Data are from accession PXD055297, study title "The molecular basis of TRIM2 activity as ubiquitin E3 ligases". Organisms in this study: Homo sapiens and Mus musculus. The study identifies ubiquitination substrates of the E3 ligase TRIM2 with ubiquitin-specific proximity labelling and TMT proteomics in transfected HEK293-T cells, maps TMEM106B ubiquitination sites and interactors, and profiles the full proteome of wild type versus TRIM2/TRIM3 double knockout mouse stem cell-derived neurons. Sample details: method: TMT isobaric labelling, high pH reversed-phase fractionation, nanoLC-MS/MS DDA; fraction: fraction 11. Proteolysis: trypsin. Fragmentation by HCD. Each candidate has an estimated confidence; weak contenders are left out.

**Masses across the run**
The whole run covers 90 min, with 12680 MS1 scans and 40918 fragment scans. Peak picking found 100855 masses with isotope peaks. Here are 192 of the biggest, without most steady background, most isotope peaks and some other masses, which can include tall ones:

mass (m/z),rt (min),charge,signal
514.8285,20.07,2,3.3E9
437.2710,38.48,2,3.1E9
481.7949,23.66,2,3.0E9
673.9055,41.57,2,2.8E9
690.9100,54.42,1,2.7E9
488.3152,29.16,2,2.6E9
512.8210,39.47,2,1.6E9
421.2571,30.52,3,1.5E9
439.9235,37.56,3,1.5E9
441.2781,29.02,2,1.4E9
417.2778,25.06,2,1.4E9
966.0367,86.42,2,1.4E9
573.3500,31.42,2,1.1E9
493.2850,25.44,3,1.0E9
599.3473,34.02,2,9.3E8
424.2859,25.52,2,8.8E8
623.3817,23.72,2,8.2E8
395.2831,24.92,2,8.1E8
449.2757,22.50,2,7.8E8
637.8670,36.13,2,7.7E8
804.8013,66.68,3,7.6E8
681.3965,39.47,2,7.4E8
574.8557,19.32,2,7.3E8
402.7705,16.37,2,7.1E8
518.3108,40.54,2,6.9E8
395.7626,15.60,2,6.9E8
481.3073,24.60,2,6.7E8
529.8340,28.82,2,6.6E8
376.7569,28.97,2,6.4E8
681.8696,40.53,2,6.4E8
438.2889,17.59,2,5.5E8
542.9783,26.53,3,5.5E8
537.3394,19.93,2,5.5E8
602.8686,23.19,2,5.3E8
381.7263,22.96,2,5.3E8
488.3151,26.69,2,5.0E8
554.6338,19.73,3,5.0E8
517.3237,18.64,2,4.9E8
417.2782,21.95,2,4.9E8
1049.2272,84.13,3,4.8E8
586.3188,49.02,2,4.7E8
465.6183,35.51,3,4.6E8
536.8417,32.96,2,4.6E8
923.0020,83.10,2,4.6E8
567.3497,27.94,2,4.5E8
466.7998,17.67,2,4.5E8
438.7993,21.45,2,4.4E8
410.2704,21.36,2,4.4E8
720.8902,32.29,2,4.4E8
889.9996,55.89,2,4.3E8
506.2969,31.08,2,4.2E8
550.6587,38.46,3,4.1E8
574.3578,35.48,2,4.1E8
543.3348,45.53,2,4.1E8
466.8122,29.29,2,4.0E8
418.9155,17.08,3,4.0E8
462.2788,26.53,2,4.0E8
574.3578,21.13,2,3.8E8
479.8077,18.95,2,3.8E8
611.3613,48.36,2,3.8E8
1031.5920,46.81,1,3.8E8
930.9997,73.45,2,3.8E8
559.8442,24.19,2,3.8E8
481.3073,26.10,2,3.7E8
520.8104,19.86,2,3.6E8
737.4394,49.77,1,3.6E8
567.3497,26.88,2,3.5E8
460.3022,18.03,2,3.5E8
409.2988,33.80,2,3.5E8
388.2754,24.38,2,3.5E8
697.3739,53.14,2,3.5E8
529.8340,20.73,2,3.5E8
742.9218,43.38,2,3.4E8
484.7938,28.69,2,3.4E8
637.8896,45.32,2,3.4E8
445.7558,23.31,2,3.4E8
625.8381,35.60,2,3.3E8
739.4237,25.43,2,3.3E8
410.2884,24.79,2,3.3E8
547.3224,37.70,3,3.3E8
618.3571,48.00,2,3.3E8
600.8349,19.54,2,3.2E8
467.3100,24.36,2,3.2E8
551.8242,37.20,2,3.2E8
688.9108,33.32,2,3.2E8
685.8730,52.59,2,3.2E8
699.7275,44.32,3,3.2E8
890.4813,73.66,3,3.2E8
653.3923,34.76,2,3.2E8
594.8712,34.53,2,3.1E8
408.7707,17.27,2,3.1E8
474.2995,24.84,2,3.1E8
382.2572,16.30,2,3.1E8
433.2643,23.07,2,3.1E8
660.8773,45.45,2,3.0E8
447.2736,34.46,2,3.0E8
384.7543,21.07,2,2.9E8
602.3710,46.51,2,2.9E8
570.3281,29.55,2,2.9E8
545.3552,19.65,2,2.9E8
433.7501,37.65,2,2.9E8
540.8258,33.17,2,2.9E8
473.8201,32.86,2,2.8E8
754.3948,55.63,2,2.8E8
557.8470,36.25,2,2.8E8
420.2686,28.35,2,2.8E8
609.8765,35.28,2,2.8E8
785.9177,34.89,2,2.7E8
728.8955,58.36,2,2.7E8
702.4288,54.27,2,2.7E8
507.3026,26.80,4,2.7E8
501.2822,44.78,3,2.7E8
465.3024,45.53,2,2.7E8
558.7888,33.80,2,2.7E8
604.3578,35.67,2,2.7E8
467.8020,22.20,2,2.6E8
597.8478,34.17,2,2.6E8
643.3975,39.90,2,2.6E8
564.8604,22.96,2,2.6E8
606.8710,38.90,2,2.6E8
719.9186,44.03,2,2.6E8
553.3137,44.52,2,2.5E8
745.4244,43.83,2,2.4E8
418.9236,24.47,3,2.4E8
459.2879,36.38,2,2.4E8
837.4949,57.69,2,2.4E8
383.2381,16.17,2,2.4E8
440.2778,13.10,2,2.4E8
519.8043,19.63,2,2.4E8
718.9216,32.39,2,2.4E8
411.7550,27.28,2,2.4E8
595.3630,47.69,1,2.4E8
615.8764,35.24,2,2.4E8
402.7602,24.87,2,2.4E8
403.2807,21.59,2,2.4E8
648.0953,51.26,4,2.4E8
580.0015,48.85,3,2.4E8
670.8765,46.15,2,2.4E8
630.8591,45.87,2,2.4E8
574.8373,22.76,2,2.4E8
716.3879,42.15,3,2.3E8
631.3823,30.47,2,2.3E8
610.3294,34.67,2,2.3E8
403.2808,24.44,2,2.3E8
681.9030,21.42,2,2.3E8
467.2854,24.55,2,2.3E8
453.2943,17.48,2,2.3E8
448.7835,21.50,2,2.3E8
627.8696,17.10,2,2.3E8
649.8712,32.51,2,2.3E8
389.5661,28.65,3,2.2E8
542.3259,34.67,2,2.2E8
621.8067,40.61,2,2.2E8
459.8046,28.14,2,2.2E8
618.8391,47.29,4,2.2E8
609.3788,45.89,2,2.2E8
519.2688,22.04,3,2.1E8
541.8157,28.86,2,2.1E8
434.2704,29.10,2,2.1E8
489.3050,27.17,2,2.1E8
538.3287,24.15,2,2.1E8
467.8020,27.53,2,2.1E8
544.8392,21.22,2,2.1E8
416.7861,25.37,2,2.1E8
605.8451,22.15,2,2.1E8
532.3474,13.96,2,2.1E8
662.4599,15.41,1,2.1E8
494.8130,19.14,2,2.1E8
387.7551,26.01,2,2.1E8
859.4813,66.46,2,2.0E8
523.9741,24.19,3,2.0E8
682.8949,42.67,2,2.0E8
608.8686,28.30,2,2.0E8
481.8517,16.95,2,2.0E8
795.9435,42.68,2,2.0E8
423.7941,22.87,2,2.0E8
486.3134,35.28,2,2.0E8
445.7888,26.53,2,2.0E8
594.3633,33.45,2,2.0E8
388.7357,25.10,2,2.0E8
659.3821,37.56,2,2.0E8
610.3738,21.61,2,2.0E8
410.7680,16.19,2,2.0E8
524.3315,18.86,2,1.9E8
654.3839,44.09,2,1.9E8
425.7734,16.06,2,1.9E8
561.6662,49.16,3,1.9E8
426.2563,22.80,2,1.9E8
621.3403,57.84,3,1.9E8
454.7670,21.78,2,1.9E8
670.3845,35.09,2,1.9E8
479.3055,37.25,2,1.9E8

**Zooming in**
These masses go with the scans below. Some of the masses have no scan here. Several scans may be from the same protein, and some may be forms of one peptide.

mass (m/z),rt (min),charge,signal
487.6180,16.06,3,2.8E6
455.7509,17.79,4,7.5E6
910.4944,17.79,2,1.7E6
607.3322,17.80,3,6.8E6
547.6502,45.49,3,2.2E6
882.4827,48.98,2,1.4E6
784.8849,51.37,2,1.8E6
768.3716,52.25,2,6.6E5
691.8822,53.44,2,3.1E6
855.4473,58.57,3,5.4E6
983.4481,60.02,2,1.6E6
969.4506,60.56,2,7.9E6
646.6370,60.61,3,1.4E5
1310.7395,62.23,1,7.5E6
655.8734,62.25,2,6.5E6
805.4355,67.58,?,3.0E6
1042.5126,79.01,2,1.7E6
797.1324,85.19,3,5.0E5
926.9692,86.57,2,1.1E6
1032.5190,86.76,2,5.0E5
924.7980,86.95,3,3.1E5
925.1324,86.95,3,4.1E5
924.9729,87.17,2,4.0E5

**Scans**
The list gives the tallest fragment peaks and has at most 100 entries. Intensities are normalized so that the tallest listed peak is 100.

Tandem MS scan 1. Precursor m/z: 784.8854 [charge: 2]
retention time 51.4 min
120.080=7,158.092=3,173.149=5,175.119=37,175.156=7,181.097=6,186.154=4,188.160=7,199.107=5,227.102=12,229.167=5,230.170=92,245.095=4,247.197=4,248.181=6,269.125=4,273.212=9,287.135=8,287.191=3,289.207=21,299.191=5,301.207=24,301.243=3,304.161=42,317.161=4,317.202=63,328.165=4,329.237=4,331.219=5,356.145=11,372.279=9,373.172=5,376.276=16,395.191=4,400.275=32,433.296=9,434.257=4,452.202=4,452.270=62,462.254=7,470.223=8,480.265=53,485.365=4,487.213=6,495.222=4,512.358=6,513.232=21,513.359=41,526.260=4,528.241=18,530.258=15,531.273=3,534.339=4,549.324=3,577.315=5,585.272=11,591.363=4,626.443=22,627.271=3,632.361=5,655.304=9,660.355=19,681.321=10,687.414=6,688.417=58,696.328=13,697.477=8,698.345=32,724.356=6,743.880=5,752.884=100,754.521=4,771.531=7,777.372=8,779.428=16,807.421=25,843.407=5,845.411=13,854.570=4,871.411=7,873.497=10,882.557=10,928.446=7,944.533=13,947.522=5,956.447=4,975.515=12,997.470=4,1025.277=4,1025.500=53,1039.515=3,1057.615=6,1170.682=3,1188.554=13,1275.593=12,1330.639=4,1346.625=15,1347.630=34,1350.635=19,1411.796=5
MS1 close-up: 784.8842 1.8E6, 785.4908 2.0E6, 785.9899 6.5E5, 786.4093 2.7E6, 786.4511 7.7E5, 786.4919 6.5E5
Candidate: (tmt)-SYPM(ox)FPAPEER (0.99)
From: Cleavage and polyadenylation specificity factor subunit 2 (Cpsf2, O35218)
Peak labels: immonium F 120.080 | y1-17 158.092 | y1 175.119 | intact tag 230.170 | y2-17 287.135 | a1 289.207 | y2 304.161 | b1 317.202 | int PEE 356.145 | int PAPE 395.191 | a2 452.270 | b2-18 462.254 | b2 480.265 | y4-17 513.232 | y4 530.258 | a3 549.324 | b3 577.315 | b4-64 660.355 | y6-17 681.321 | y6 698.345 | b4 724.356 | precursor-64(2+) 752.884 | b5-64 807.421 | y7 845.411 | b5 871.411 | y8-64 928.446 | b7-64 975.515 | y9-64 1025.500 | b7 1039.515

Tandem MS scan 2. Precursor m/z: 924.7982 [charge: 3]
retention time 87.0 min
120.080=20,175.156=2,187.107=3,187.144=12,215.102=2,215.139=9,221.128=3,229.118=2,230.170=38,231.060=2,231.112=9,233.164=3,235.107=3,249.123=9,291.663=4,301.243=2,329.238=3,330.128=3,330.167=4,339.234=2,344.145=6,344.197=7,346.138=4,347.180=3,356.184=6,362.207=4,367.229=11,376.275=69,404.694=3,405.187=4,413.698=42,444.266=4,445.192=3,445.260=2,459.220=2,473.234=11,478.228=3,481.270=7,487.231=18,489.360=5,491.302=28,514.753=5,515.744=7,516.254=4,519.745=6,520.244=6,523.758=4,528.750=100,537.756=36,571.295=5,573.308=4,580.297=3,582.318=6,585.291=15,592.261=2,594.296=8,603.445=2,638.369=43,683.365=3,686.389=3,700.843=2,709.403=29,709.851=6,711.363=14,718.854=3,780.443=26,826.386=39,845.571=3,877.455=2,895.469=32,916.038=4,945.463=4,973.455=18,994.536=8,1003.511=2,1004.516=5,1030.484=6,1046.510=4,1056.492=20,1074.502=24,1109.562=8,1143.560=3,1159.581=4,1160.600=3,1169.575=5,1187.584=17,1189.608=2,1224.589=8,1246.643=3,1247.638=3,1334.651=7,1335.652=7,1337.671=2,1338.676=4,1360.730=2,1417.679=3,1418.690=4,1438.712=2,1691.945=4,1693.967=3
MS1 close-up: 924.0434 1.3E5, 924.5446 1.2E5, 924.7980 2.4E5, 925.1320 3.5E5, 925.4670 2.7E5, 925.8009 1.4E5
Candidate: (tmt)-HNTEDFTLFTLDDVDAAFDK(tmt) (0.99)
From: Cleavage and polyadenylation specificity factor subunit 2 (Cpsf2, O35218)
Peak labels: immonium F 120.080 | int DV-28 187.107 | int TL-28 187.144 | int DV 215.102 | int TL 215.139 | int FT-28 221.128 | int LD 229.118 | intact tag 230.170 | int DD 231.060 | int FT-18 231.112 | int FT 249.123 | b3(2+) 291.663 | int DDV 330.128 | int TLD 330.167 | a1 339.234 | int LDD 344.145 | int FTL-18 344.197 | b4-18(2+) 347.180 | b4(2+) 356.184 | int FTL 362.207 | b1 367.229 | y1 376.275 | b5-18(2+) 404.694 | b5-17(2+) 405.187 | b5(2+) 413.698 | int TLDD 445.192 | b6-18(2+) 478.228 | b2 481.270 | b6(2+) 487.231 | y2 491.302 | b7-18(2+) 528.750 | b7(2+) 537.756 | b3 582.318 | b8-18(2+) 585.291 | b8(2+) 594.296 | y3 638.369 | a4 683.365 | y4 709.403 | b4 711.363 | y5 780.443 | b5 826.386 | y6-18 877.455 | y6 895.469 | a6 945.463 | b6 973.455 | y7 994.536 | a7 1046.510 | b7-18 1056.492 | b7 1074.502 | y8 1109.562 | b8-18 1169.575 | b8 1187.584 | y9 1224.589 | b9 1334.651 | b9+i 1335.652 | y10 1337.671 | y10+i 1338.676 | b10-18 1417.679 | b10-18+i 1418.690 | y11 1438.712

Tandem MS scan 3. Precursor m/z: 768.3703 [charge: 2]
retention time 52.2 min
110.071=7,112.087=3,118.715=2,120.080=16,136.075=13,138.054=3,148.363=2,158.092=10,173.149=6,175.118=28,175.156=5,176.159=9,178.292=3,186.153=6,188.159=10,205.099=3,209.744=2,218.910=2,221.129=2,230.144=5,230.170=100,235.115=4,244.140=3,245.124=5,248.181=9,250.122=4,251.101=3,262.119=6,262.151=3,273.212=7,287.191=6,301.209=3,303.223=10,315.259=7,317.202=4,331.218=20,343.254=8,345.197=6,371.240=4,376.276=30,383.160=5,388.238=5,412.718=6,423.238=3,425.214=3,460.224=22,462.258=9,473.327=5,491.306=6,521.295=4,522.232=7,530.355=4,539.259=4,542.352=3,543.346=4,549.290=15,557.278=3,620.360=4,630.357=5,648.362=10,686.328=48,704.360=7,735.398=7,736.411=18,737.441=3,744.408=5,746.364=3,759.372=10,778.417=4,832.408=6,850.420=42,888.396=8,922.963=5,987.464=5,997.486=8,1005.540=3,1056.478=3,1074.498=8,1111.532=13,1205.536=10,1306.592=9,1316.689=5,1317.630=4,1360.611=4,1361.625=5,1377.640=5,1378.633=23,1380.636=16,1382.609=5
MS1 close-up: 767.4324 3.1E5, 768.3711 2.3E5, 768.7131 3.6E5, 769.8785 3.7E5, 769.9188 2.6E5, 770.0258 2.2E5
Candidate: (tmt)-TMSVSDFNYSR (0.99)
From: Erbin (Erbin, Q80TH2)
Peak labels: immonium R-17 112.087 | immonium F 120.080 | immonium Y 136.075 | y1-17 158.092 | y1 175.118 | intact tag 230.170 | y2-18 244.140 | y2-17 245.124 | int YS 251.101 | int FN 262.119 | y2 262.151 | a1 303.223 | b1 331.218 | y3 425.214 | b2 462.258 | a3 521.295 | y4-17 522.232 | y4 539.259 | b3 549.290 | b4-18 630.357 | b4 648.362 | y5 686.328 | b5 735.398 | precursor-18(2+) 759.372 | b6-18 832.408 | b6 850.420 | y7 888.396 | y8 987.464 | b7 997.486 | y9-18 1056.478 | y9 1074.498 | b8 1111.532 | y10 1205.536 | b10 1361.625

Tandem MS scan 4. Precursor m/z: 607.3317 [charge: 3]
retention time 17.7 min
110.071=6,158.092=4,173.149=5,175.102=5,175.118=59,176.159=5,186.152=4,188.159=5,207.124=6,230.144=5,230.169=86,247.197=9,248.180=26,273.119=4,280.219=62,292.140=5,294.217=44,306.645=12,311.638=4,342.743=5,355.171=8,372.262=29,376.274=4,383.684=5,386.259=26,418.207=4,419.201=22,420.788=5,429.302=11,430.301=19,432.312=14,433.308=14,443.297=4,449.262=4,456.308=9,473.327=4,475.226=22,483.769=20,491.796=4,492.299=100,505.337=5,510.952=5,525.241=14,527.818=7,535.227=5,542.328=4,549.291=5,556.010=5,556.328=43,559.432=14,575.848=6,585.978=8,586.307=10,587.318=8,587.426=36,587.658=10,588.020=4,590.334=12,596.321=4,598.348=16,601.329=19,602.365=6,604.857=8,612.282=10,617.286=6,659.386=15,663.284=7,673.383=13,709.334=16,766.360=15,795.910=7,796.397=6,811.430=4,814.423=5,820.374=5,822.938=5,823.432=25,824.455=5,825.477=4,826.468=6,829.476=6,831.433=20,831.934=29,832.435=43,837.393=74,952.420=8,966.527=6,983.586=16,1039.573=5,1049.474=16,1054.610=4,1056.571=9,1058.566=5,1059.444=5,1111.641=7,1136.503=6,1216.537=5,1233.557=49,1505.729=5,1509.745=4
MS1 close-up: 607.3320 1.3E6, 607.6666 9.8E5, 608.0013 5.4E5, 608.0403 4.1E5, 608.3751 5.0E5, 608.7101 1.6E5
Candidate: (tmt)-K(tmt)PSPDAGPHGQDR (0.99)
From: Reticulocalbin-3 (Rcn3, Q8BH97)
Peak labels: immonium H 110.071 | y1-17 158.092 | y1 175.118 | intact tag 230.169 | y2-17 273.119 | int GPH 292.140 | b1(2+) 294.217 | y5(2+) 306.645 | b2(2+) 342.743 | y6(2+) 355.171 | y7(2+) 383.684 | b3(2+) 386.259 | y3 418.207 | y8(2+) 419.201 | y4 475.226 | b5(2+) 492.299 | y10(2+) 525.241 | b6(2+) 527.818 | int PHGQD 535.227 | b7(2+) 556.328 | a1 559.432 | b1 587.426 | precursor-18(3+) 601.329 | b8(2+) 604.857 | y5 612.282 | y12(2+) 617.286 | b9(2+) 673.383 | y6 709.334 | y7 766.360 | y8-17 820.374 | b12(2+) 823.432 | y8 837.393 | y9 952.420 | b5 983.586 | y10 1049.474 | b7 1111.641 | y11 1136.503 | y12-17 1216.537 | y12 1233.557

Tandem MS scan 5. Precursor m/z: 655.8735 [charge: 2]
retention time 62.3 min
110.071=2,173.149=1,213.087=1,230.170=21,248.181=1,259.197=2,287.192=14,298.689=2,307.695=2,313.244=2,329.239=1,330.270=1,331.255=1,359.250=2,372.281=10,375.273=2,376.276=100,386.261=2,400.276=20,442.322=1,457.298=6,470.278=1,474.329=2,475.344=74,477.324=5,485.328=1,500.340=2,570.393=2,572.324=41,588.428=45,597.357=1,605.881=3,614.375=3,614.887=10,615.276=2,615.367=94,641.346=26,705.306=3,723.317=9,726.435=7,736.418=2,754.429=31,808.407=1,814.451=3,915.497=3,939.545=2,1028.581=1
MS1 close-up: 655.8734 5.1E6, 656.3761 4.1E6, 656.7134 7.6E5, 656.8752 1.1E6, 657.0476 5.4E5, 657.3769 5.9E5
Candidate: (tmt)-GLGDC(triox)LVK(tmt) (0.90)
From: ADP/ATP translocase 2 (Slc25a5, P51881) (or a close relative)
Peak labels: intact tag 230.170 | a1 259.197 | b1 287.192 | y1-17 359.250 | a2 372.281 | y1 376.276 | b2 400.276 | b3 457.298 | y2 475.344 | b4 572.324 | y3 588.428 | b5-18 705.306 | b5 723.317

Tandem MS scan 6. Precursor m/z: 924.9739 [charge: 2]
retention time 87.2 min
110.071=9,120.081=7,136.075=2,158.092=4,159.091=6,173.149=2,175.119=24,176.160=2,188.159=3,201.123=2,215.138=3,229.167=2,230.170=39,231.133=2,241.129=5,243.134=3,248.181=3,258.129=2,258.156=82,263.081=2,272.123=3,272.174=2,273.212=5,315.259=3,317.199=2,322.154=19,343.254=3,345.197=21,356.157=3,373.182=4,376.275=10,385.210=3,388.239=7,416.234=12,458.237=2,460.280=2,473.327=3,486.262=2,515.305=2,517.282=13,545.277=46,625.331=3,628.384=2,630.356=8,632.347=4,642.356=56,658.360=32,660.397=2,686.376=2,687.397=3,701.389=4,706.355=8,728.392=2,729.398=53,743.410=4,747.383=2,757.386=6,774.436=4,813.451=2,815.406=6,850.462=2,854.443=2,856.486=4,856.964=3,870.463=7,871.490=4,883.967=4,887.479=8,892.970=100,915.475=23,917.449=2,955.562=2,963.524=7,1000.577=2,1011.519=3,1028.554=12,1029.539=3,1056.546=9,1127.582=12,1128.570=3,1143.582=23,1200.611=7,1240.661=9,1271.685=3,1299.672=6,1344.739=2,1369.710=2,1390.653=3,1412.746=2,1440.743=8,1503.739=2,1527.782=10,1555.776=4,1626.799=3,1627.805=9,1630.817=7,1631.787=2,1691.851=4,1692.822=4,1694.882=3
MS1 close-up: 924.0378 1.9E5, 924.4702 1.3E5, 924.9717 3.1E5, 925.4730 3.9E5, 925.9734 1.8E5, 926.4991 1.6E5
Candidate: (tmt)-DAELAWIDGVLDM(ox)R (0.99)
From: Cleavage and polyadenylation specificity factor subunit 2 (Cpsf2, O35218)
Peak labels: y1-17 158.092 | immonium W 159.091 | y1 175.119 | intact tag 230.170 | y2-64 258.156 | int DGV 272.123 | a1 317.199 | y2 322.154 | b1 345.197 | y3-64 373.182 | int AELA 385.210 | a2 388.239 | b2 416.234 | a3 517.282 | b3 545.277 | y6-64 642.356 | b4 658.360 | y6 706.355 | b5 729.398 | y7-64 757.386 | y8-64 870.463 | a6 887.479 | precursor-64(2+) 892.970 | b6 915.475 | b7 1028.554 | y9-64 1056.546 | y10-64 1127.582 | b8 1143.582 | b9 1200.611 | y11-64 1240.661 | a10 1271.685 | b10 1299.672 | y12-64 1369.710 | y13-64 1440.743 | b12 1527.782

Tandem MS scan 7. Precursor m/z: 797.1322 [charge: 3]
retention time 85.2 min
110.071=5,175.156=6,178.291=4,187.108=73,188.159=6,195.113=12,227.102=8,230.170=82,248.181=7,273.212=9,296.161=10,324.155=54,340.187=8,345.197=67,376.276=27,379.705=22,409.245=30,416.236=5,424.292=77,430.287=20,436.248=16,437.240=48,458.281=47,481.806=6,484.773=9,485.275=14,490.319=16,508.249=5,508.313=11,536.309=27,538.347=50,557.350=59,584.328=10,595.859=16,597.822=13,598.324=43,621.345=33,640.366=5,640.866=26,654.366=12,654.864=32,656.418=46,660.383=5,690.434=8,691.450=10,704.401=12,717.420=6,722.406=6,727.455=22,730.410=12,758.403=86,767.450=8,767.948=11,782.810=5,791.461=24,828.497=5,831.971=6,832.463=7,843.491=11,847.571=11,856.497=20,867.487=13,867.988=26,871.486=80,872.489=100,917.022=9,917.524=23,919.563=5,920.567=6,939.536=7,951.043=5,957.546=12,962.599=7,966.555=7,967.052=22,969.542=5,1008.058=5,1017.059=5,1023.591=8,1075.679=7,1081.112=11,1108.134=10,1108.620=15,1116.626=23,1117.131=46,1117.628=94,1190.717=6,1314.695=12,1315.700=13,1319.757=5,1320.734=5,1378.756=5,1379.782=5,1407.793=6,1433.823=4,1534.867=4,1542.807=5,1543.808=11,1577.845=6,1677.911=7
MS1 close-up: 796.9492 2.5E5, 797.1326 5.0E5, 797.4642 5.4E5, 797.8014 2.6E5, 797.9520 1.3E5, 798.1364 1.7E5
Candidate: (tmt)-DIVVAETLEDLDK(tmt)NK(tmt) (0.99)
From: Reticulocalbin-3 (Rcn3, Q8BH97)
Peak labels: intact tag 230.170 | b1 345.197 | y1 376.276 | y3(2+) 424.292 | a2 430.287 | b2 458.281 | y4(2+) 481.806 | y2 490.319 | y5(2+) 538.347 | b3 557.350 | y6(2+) 595.859 | b4 656.418 | y7(2+) 660.383 | b5 727.455 | y9(2+) 767.450 | y9(2+)+i 767.948 | precursor-17(3+) 791.461 | y10(2+) 831.971 | y3 847.571 | b6 856.497 | y11(2+) 867.487 | y11(2+)+i 867.988 | y12(2+) 917.022 | b7-18 939.536 | b7 957.546 | y4 962.599 | y13(2+) 966.555 | y5 1075.679 | y6 1190.717 | b10 1314.695 | b10+i 1315.700 | y7 1319.757 | b12 1542.807

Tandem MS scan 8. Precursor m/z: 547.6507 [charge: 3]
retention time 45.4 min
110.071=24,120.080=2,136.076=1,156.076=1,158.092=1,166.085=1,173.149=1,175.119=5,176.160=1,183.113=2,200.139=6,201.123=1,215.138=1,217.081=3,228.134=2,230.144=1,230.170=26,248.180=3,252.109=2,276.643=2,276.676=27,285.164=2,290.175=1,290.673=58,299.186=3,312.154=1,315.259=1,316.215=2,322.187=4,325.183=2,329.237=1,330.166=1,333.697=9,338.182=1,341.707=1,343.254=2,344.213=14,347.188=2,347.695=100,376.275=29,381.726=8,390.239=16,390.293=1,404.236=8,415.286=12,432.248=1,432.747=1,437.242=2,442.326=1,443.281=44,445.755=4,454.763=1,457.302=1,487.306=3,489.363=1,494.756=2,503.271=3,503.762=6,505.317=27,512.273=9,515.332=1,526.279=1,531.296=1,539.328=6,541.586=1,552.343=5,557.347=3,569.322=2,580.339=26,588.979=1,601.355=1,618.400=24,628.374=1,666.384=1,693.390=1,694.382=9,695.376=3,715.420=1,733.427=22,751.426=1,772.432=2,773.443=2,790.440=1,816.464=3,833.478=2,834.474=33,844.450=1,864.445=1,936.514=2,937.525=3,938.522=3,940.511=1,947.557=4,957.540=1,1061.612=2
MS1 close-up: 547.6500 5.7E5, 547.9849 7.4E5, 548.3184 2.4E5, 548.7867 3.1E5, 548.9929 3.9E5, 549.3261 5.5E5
Candidate: (tmt)-NVHNITDLEK(tmt) (0.99)
From: Proliferation marker protein Ki-67 (Mki67, E9PVX6)
Peak labels: immonium H 110.071 | int NI-28 200.139 | int IT 215.138 | int TD 217.081 | int NI 228.134 | intact tag 230.170 | int HN 252.109 | b3(2+) 290.673 | int ITD-18 312.154 | a1 316.215 | int ITD 330.166 | b1 344.213 | b4(2+) 347.695 | y1 376.275 | b5(2+) 404.236 | a2 415.286 | b2 443.281 | b6-18(2+) 445.755 | b6(2+) 454.763 | y2-18 487.306 | b7-18(2+) 503.271 | b7-17(2+) 503.762 | y2 505.317 | b7(2+) 512.273 | a3 552.343 | b3 580.339 | y3 618.400 | a4 666.384 | b4 694.382 | y4-18 715.420 | y4 733.427 | b5-17 790.440 | y5-18 816.464 | y5 834.474 | y6 947.557

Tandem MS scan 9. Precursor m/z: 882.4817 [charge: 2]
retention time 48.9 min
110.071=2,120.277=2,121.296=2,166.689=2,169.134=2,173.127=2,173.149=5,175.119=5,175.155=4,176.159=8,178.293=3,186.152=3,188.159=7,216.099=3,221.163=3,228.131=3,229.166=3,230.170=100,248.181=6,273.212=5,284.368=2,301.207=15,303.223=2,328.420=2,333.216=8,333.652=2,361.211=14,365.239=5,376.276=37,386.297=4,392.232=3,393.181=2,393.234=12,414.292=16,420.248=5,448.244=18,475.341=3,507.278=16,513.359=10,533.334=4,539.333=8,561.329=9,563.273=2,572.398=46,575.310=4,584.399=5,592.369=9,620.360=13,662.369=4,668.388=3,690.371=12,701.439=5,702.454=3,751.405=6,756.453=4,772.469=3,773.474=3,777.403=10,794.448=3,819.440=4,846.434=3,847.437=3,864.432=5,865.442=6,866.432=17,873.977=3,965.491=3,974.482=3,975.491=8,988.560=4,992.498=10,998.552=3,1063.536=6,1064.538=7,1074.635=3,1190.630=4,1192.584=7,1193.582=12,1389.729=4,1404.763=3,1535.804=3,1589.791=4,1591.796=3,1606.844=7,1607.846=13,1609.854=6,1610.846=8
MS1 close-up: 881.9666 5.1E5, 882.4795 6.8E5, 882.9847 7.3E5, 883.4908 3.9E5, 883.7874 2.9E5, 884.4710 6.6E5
Candidate: (tmt)-MSLESSQAEPVK(tmt) (0.99)
From: Proliferation marker protein Ki-67 (Mki67, E9PVX6)
Peak labels: intact tag 230.170 | a1 333.216 | b1 361.211 | y1 376.276 | a2 420.248 | b2 448.244 | y2 475.341 | a3 533.334 | b3 561.329 | y3 572.398 | b4 690.371 | y4 701.439 | y5 772.469 | b5 777.403 | b6-18 846.434 | b6 864.432 | precursor-17(2+) 873.977 | b7-18 974.482 | b7 992.498 | b8 1063.536 | b8+i 1064.538 | b9 1192.584
Another precursor seems to contribute: (tmt)-AIVAGDQNVEYK(tmt), charge 2, m/z 883.00; its peaks: b2 414.292 | b3 513.359 | b4 584.399 | y3 668.388 | b8 998.552 | b11 1389.729

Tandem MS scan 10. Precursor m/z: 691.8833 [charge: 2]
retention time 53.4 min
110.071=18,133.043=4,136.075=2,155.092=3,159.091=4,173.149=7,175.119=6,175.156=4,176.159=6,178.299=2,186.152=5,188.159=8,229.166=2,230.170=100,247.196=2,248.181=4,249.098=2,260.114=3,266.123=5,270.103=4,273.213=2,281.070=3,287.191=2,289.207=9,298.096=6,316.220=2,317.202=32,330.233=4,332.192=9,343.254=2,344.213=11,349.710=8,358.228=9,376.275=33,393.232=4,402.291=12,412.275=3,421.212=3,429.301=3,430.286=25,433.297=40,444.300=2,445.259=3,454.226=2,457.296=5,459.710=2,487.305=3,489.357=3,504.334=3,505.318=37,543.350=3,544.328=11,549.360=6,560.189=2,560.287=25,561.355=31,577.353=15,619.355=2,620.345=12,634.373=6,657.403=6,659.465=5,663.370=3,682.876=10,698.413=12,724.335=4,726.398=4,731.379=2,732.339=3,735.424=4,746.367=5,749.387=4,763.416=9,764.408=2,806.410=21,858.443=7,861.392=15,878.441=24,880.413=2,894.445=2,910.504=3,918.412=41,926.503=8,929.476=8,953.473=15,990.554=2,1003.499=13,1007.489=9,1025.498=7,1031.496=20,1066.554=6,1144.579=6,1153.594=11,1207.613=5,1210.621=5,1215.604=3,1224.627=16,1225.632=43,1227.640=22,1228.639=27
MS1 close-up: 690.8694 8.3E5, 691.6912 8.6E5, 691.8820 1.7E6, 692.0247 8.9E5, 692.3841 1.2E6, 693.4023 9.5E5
Candidate: (tmt)-SLFGEDEK(tmt) (0.99)
From: Cleavage and polyadenylation specificity factor subunit 2 (Cpsf2, O35218)
Peak labels: intact tag 230.170 | a1 289.207 | b1 317.202 | y1 376.275 | a2 402.291 | b2-18 412.275 | b2 430.286 | y2-18 487.305 | y2 505.318 | a3 549.360 | b3 577.353 | y3 620.345 | b4 634.373 | precursor-18(2+) 682.876 | y4-18 731.379 | a5 735.424 | y4 749.387 | b5 763.416 | y5 806.410 | b6 878.441 | y6 953.473 | b7 1007.489 | y7 1066.554

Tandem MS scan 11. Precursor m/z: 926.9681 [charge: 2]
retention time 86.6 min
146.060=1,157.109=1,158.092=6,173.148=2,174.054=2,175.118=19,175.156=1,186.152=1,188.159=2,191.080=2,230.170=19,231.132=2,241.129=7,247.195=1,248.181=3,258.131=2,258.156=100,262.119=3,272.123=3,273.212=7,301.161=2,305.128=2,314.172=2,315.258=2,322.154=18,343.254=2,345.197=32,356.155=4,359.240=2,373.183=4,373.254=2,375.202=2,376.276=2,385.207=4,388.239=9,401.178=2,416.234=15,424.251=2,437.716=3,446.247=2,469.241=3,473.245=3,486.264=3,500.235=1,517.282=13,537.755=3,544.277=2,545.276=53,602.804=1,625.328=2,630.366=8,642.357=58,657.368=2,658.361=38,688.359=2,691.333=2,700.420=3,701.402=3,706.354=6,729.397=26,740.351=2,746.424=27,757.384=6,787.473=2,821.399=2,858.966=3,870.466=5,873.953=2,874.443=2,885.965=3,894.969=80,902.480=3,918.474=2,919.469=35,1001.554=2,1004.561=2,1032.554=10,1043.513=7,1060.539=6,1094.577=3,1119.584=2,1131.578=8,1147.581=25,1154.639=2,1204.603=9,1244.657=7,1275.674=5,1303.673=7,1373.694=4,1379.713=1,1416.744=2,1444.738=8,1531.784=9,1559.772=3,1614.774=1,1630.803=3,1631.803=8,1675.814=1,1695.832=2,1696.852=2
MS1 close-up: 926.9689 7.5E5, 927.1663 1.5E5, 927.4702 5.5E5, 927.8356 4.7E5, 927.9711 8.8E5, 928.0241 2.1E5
Relative to scan 6, this peptide measures about 3.99 Da heavier. The peaks in common include that scan's b1, b2, b3, b4, b5, y1, y2 and y6. Moved by the same mass: scan 6's b6 to 919.469, b7 to 1032.554, b8 to 1147.581, b9 to 1204.603, b10 to 1303.673.
Candidate: (tmt)-DAELAW(kyn)IDGVLDM(ox)R (0.90)
From: Cleavage and polyadenylation specificity factor subunit 2 (Cpsf2, O35218)
Peak labels: y1-18 157.109 | y1-17 158.092 | y1 175.118 | intact tag 230.170 | y2-64 258.156 | int AW(kyn) 262.119 | int DGV 272.123 | y2-17 305.128 | int AEL 314.172 | y2 322.154 | b1 345.197 | y3-64 373.183 | int LAW(kyn) 375.202 | int AELA 385.207 | a2 388.239 | b2 416.234 | y4-64 486.264 | a3 517.282 | b3 545.276 | a4 630.366 | y6-64 642.357 | b4 658.361 | a5 701.402 | y6 706.354 | b5 729.397 | y7-64 757.384 | y8-64 870.466 | precursor-64(2+) 894.969 | b6 919.469 | a7 1004.561 | b7 1032.554 | y9-64 1060.539 | a8 1119.584 | y10-64 1131.578 | b8 1147.581 | b9 1204.603 | y11-64 1244.657 | a10 1275.674 | b10 1303.673 | b11 1416.744 | y13-64 1444.738 | b12 1531.784

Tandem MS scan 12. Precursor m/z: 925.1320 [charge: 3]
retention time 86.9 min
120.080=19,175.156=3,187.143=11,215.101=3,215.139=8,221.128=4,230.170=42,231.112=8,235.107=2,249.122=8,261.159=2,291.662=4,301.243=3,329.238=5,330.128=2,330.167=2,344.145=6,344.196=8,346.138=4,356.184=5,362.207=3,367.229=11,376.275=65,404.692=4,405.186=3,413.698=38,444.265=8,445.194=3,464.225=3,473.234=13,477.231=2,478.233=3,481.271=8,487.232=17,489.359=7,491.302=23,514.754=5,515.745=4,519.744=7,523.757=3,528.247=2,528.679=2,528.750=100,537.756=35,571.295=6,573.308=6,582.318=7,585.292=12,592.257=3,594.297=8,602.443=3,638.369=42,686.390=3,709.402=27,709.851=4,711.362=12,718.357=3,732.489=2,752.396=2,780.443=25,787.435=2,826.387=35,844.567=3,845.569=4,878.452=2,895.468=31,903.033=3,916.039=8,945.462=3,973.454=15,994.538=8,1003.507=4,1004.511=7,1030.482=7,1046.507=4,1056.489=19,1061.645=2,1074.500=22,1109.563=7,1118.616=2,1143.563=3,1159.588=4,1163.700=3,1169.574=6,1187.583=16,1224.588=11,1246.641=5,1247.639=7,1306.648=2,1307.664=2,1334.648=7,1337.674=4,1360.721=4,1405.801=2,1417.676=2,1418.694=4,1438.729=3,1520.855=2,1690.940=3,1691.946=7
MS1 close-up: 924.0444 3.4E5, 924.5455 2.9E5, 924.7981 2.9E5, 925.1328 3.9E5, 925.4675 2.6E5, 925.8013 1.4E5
Candidate: (tmt)-HNTEDFTLFTLDDVDAAFDK(tmt) picked at isotope +1 (0.99)
From: Cleavage and polyadenylation specificity factor subunit 2 (Cpsf2, O35218)
Peak labels: immonium F 120.080 | int TL-28 187.143 | int DV 215.101 | int TL 215.139 | int FT-28 221.128 | intact tag 230.170 | int FT-18 231.112 | int FT 249.122 | int LF 261.159 | b3(2+) 291.662 | int DDV 330.128 | int TLD 330.167 | int LDD 344.145 | int FTL-18 344.196 | b4(2+) 356.184 | int FTL 362.207 | b1 367.229 | y1 376.275 | b5-18(2+) 404.692 | b5-17(2+) 405.186 | b5(2+) 413.698 | int TLDD 445.194 | int DFTL 477.231 | b2 481.271 | b6(2+) 487.232 | y2 491.302 | b7-18(2+) 528.750 | b7(2+) 537.756 | b3 582.318 | b8-18(2+) 585.292 | b8(2+) 594.297 | y3 638.369 | y4 709.402 | b4 711.362 | b10(2+) 718.357 | y5 780.443 | b5 826.387 | y6 895.468 | a6 945.462 | b6 973.454 | y7 994.538 | a7 1046.507 | b7-18 1056.489 | b7 1074.500 | y8 1109.563 | a8 1159.588 | b8-18 1169.574 | b8 1187.583 | y9 1224.588 | b9 1334.648 | y10 1337.674 | y11 1438.729

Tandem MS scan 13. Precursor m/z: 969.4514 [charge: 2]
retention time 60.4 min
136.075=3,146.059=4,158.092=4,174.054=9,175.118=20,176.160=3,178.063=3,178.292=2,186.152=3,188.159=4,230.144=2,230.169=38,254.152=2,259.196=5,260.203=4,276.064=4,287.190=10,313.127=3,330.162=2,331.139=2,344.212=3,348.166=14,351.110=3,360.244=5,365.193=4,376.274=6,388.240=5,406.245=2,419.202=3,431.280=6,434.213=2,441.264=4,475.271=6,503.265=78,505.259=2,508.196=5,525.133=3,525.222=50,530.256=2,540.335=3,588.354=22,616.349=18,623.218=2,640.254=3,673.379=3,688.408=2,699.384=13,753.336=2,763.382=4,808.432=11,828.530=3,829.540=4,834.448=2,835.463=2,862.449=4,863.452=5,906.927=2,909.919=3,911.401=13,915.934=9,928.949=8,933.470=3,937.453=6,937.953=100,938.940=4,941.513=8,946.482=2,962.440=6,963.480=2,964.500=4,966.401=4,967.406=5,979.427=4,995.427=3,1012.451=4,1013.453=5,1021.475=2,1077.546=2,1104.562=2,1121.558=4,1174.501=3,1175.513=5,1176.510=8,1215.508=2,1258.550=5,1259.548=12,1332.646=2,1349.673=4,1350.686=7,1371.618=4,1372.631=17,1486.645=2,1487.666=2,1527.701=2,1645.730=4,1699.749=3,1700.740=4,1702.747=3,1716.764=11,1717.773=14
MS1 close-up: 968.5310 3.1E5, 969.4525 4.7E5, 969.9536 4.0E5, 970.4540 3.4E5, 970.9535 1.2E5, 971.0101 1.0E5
Candidate: (tmt)-GTDIM(ox)YTGTLDC(cam)W(kyn)R (0.90)
From: ADP/ATP translocase 2 (Slc25a5, P51881)
Peak labels: immonium Y 136.075 | y1-17 158.092 | y1 175.118 | intact tag 230.169 | a1 259.196 | b1 287.190 | int TDI 330.162 | y2-17 348.166 | a2 360.244 | y2 365.193 | b2 388.240 | a3 475.271 | b3 503.265 | y3-17 508.196 | y3 525.222 | a4 588.354 | b4 616.349 | y4-17 623.218 | y4 640.254 | b5-64 699.384 | y5 753.336 | b5 763.382 | b6-64 862.449 | b6-64+i 863.452 | y7 911.401 | precursor-64(2+) 937.453 | y8-17 995.427 | y8 1012.451 | y9 1175.513 | y10-64 1258.550 | b11-64 1349.673

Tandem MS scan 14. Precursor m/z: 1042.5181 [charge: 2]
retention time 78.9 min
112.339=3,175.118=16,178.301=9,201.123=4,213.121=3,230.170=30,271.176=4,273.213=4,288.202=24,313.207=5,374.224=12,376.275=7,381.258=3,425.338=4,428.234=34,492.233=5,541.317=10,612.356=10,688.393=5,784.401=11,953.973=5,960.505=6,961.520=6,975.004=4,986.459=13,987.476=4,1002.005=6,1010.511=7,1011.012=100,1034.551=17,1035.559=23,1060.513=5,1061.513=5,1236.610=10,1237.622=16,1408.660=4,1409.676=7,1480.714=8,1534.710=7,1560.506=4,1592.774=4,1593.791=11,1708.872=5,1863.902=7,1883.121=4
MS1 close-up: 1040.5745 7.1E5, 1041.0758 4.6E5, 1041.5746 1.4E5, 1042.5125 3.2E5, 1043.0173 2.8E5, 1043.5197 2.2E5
Candidate: (tmt)-M(ox)DLAGDSDGW(kyn)VSLAELR (0.40)
From: Reticulocalbin-3 (Rcn3, Q8BH97), if the peptide is right
Peak labels: y1 175.118 | intact tag 230.170 | y2-17 271.176 | y2 288.202 | b2-64 428.234 | b2 492.233 | b3-64 541.317 | y6 688.393 | b6-64 784.401 | y8-17 960.505 | b8-64 986.459 | precursor-64(2+) 1010.511 | y9 1034.551 | y11 1236.610 | y13 1408.660 | y15 1592.774

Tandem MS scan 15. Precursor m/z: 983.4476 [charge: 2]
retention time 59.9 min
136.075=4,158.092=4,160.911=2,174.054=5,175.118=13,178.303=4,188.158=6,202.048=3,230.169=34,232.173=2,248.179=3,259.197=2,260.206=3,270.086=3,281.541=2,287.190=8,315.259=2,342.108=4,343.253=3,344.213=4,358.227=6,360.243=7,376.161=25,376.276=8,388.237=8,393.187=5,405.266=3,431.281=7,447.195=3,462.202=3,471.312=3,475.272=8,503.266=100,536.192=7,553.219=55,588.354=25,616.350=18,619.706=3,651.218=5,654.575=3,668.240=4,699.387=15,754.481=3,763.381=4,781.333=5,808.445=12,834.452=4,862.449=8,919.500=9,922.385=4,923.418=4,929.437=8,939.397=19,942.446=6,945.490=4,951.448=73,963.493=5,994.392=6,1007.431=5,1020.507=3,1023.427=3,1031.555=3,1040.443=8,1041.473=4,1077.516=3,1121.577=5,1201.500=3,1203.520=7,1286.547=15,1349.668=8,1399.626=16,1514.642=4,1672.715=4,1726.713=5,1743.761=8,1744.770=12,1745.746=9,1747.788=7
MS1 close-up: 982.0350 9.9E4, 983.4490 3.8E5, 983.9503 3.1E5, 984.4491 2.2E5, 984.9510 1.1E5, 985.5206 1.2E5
Compared with scan 13, the neutral mass is about 27.99 Da heavier. Shared peaks include scan 13's b1, b2, b3, b4, b5 and y1. Moved by the same mass: that scan's y2 to 393.187, y3 to 553.219, y4 to 668.240, y5 to 781.333, y7 to 939.397.
Candidate: (tmt)-GTDIM(ox)YTGTLDC(cam)W(diox)R (0.90)
From: ADP/ATP translocase 2 (Slc25a5, P51881)
Peak labels: immonium Y 136.075 | y1-17 158.092 | y1 175.118 | intact tag 230.169 | a1 259.197 | b1 287.190 | a2 360.243 | y2-17 376.161 | b2 388.237 | y2 393.187 | a3 475.272 | b3 503.266 | y3-17 536.192 | y3 553.219 | a4 588.354 | b4 616.350 | y4-17 651.218 | y4 668.240 | b5-64 699.387 | b5 763.381 | y5 781.333 | b6-64 862.449 | y7-17 922.385 | y7 939.397 | precursor-64(2+) 951.448 | b7-64 963.493 | y8-17 1023.427 | y8 1040.443 | y9 1203.520 | y10-64 1286.547 | b11-64 1349.668 | y11-64 1399.626

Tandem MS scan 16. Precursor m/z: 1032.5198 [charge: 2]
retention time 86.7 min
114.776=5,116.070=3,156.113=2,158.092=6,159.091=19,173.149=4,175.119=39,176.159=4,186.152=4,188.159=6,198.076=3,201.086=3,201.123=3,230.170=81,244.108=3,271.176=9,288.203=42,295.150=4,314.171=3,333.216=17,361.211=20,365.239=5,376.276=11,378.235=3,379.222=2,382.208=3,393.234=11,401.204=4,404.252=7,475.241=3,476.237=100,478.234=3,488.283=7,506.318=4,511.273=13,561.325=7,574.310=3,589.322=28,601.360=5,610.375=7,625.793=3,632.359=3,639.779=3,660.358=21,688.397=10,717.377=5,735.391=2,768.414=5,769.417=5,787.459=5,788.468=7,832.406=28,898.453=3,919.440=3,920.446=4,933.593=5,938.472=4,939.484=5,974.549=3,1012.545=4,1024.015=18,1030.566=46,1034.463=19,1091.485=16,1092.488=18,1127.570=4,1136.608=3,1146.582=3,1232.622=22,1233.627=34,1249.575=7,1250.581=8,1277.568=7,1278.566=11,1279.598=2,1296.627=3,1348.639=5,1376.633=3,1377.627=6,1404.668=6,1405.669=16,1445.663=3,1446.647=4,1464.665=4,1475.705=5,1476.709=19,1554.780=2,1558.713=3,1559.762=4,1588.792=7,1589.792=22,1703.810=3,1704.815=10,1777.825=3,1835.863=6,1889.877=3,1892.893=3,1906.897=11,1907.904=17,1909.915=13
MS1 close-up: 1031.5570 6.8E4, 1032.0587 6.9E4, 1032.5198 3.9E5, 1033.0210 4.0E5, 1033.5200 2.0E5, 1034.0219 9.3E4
Candidate: (tmt)-MDLAGDSDGWVSLAELR (0.99)
From: Reticulocalbin-3 (Rcn3, Q8BH97)
Peak labels: y1-17 158.092 | immonium W 159.091 | y1 175.119 | int AE 201.086 | int SL 201.123 | intact tag 230.170 | int GW 244.108 | y2-17 271.176 | y2 288.203 | int LAE 314.171 | a1 333.216 | b1 361.211 | int SLAE 401.204 | b2 476.237 | y4 488.283 | a3 561.325 | b3 589.322 | y5 601.360 | a4 632.359 | b4 660.358 | y6 688.397 | b5 717.377 | y7 787.459 | b6 832.406 | b7 919.440 | y9-18 1012.545 | y9 1030.566 | b8 1034.463 | b9 1091.485 | b9+i 1092.488 | y10-18 1127.570 | y11 1232.622 | a10 1249.575 | a10+i 1250.581 | b10 1277.568 | a11 1348.639 | b11 1376.633 | y13 1404.668 | b12-18 1445.663 | y14 1475.705 | y15 1588.792 | y16 1703.810

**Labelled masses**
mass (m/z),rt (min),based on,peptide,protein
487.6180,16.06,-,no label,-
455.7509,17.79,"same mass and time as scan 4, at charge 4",(tmt)-K(tmt)PSPDAGPHGQDR,Rcn3
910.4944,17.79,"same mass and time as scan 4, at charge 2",(tmt)-K(tmt)PSPDAGPHGQDR,Rcn3
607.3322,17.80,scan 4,(tmt)-K(tmt)PSPDAGPHGQDR,Rcn3
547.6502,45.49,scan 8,(tmt)-NVHNITDLEK(tmt),Mki67
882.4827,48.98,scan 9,(tmt)-MSLESSQAEPVK(tmt),Mki67
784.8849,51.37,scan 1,(tmt)-SYPM(ox)FPAPEER,Cpsf2
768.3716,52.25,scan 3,(tmt)-TMSVSDFNYSR,Erbin
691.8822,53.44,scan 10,(tmt)-SLFGEDEK(tmt),Cpsf2
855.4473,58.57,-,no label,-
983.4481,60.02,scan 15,(tmt)-GTDIM(ox)YTGTLDC(cam)W(diox)R,Slc25a5
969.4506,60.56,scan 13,(tmt)-GTDIM(ox)YTGTLDC(cam)W(kyn)R,Slc25a5
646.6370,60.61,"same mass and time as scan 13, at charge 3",(tmt)-GTDIM(ox)YTGTLDC(cam)W(kyn)R,Slc25a5
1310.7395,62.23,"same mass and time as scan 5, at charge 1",(tmt)-GLGDC(triox)LVK(tmt),Slc25a5 (or a close relative)
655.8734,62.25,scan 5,(tmt)-GLGDC(triox)LVK(tmt),Slc25a5 (or a close relative)
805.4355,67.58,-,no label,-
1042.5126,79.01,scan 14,(tmt)-M(ox)DLAGDSDGW(kyn)VSLAELR (only a guess),"Rcn3, if the peptide is right"
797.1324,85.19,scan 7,(tmt)-DIVVAETLEDLDK(tmt)NK(tmt),Rcn3
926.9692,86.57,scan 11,(tmt)-DAELAW(kyn)IDGVLDM(ox)R,Cpsf2
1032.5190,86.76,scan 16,(tmt)-MDLAGDSDGWVSLAELR,Rcn3
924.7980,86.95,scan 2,(tmt)-HNTEDFTLFTLDDVDAAFDK(tmt),Cpsf2
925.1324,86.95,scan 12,(tmt)-HNTEDFTLFTLDDVDAAFDK(tmt) picked at isotope +1,Cpsf2
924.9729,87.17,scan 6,(tmt)-DAELAWIDGVLDM(ox)R,Cpsf2

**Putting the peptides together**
- Scans 1, 2, 6, 10, 11 and 12: 4 peptides of Cleavage and polyadenylation specificity factor subunit 2 (Cpsf2, O35218). These scans cover residues 106-125, 460-470, 625-638 and 681-688 of its 782 residues.
- Scans 4, 7 and 16: 3 peptides of Reticulocalbin-3 (Rcn3, Q8BH97). These scans cover residues 21-33, 87-103 and 202-216 of its 328 residues. Scan 14 may belong here too.
- Scans 5, 13 and 15: 2 peptides of ADP/ATP translocase 2 (Slc25a5, P51881). These scans cover residues 156-163 and 246-259 of its 298 residues. 1 of the peptides could also come from a close relative.
- Scans 8 and 9: 2 peptides of Proliferation marker protein Ki-67 (Mki67, E9PVX6). These scans cover residues 786-795 and 1351-1362 of its 3177 residues.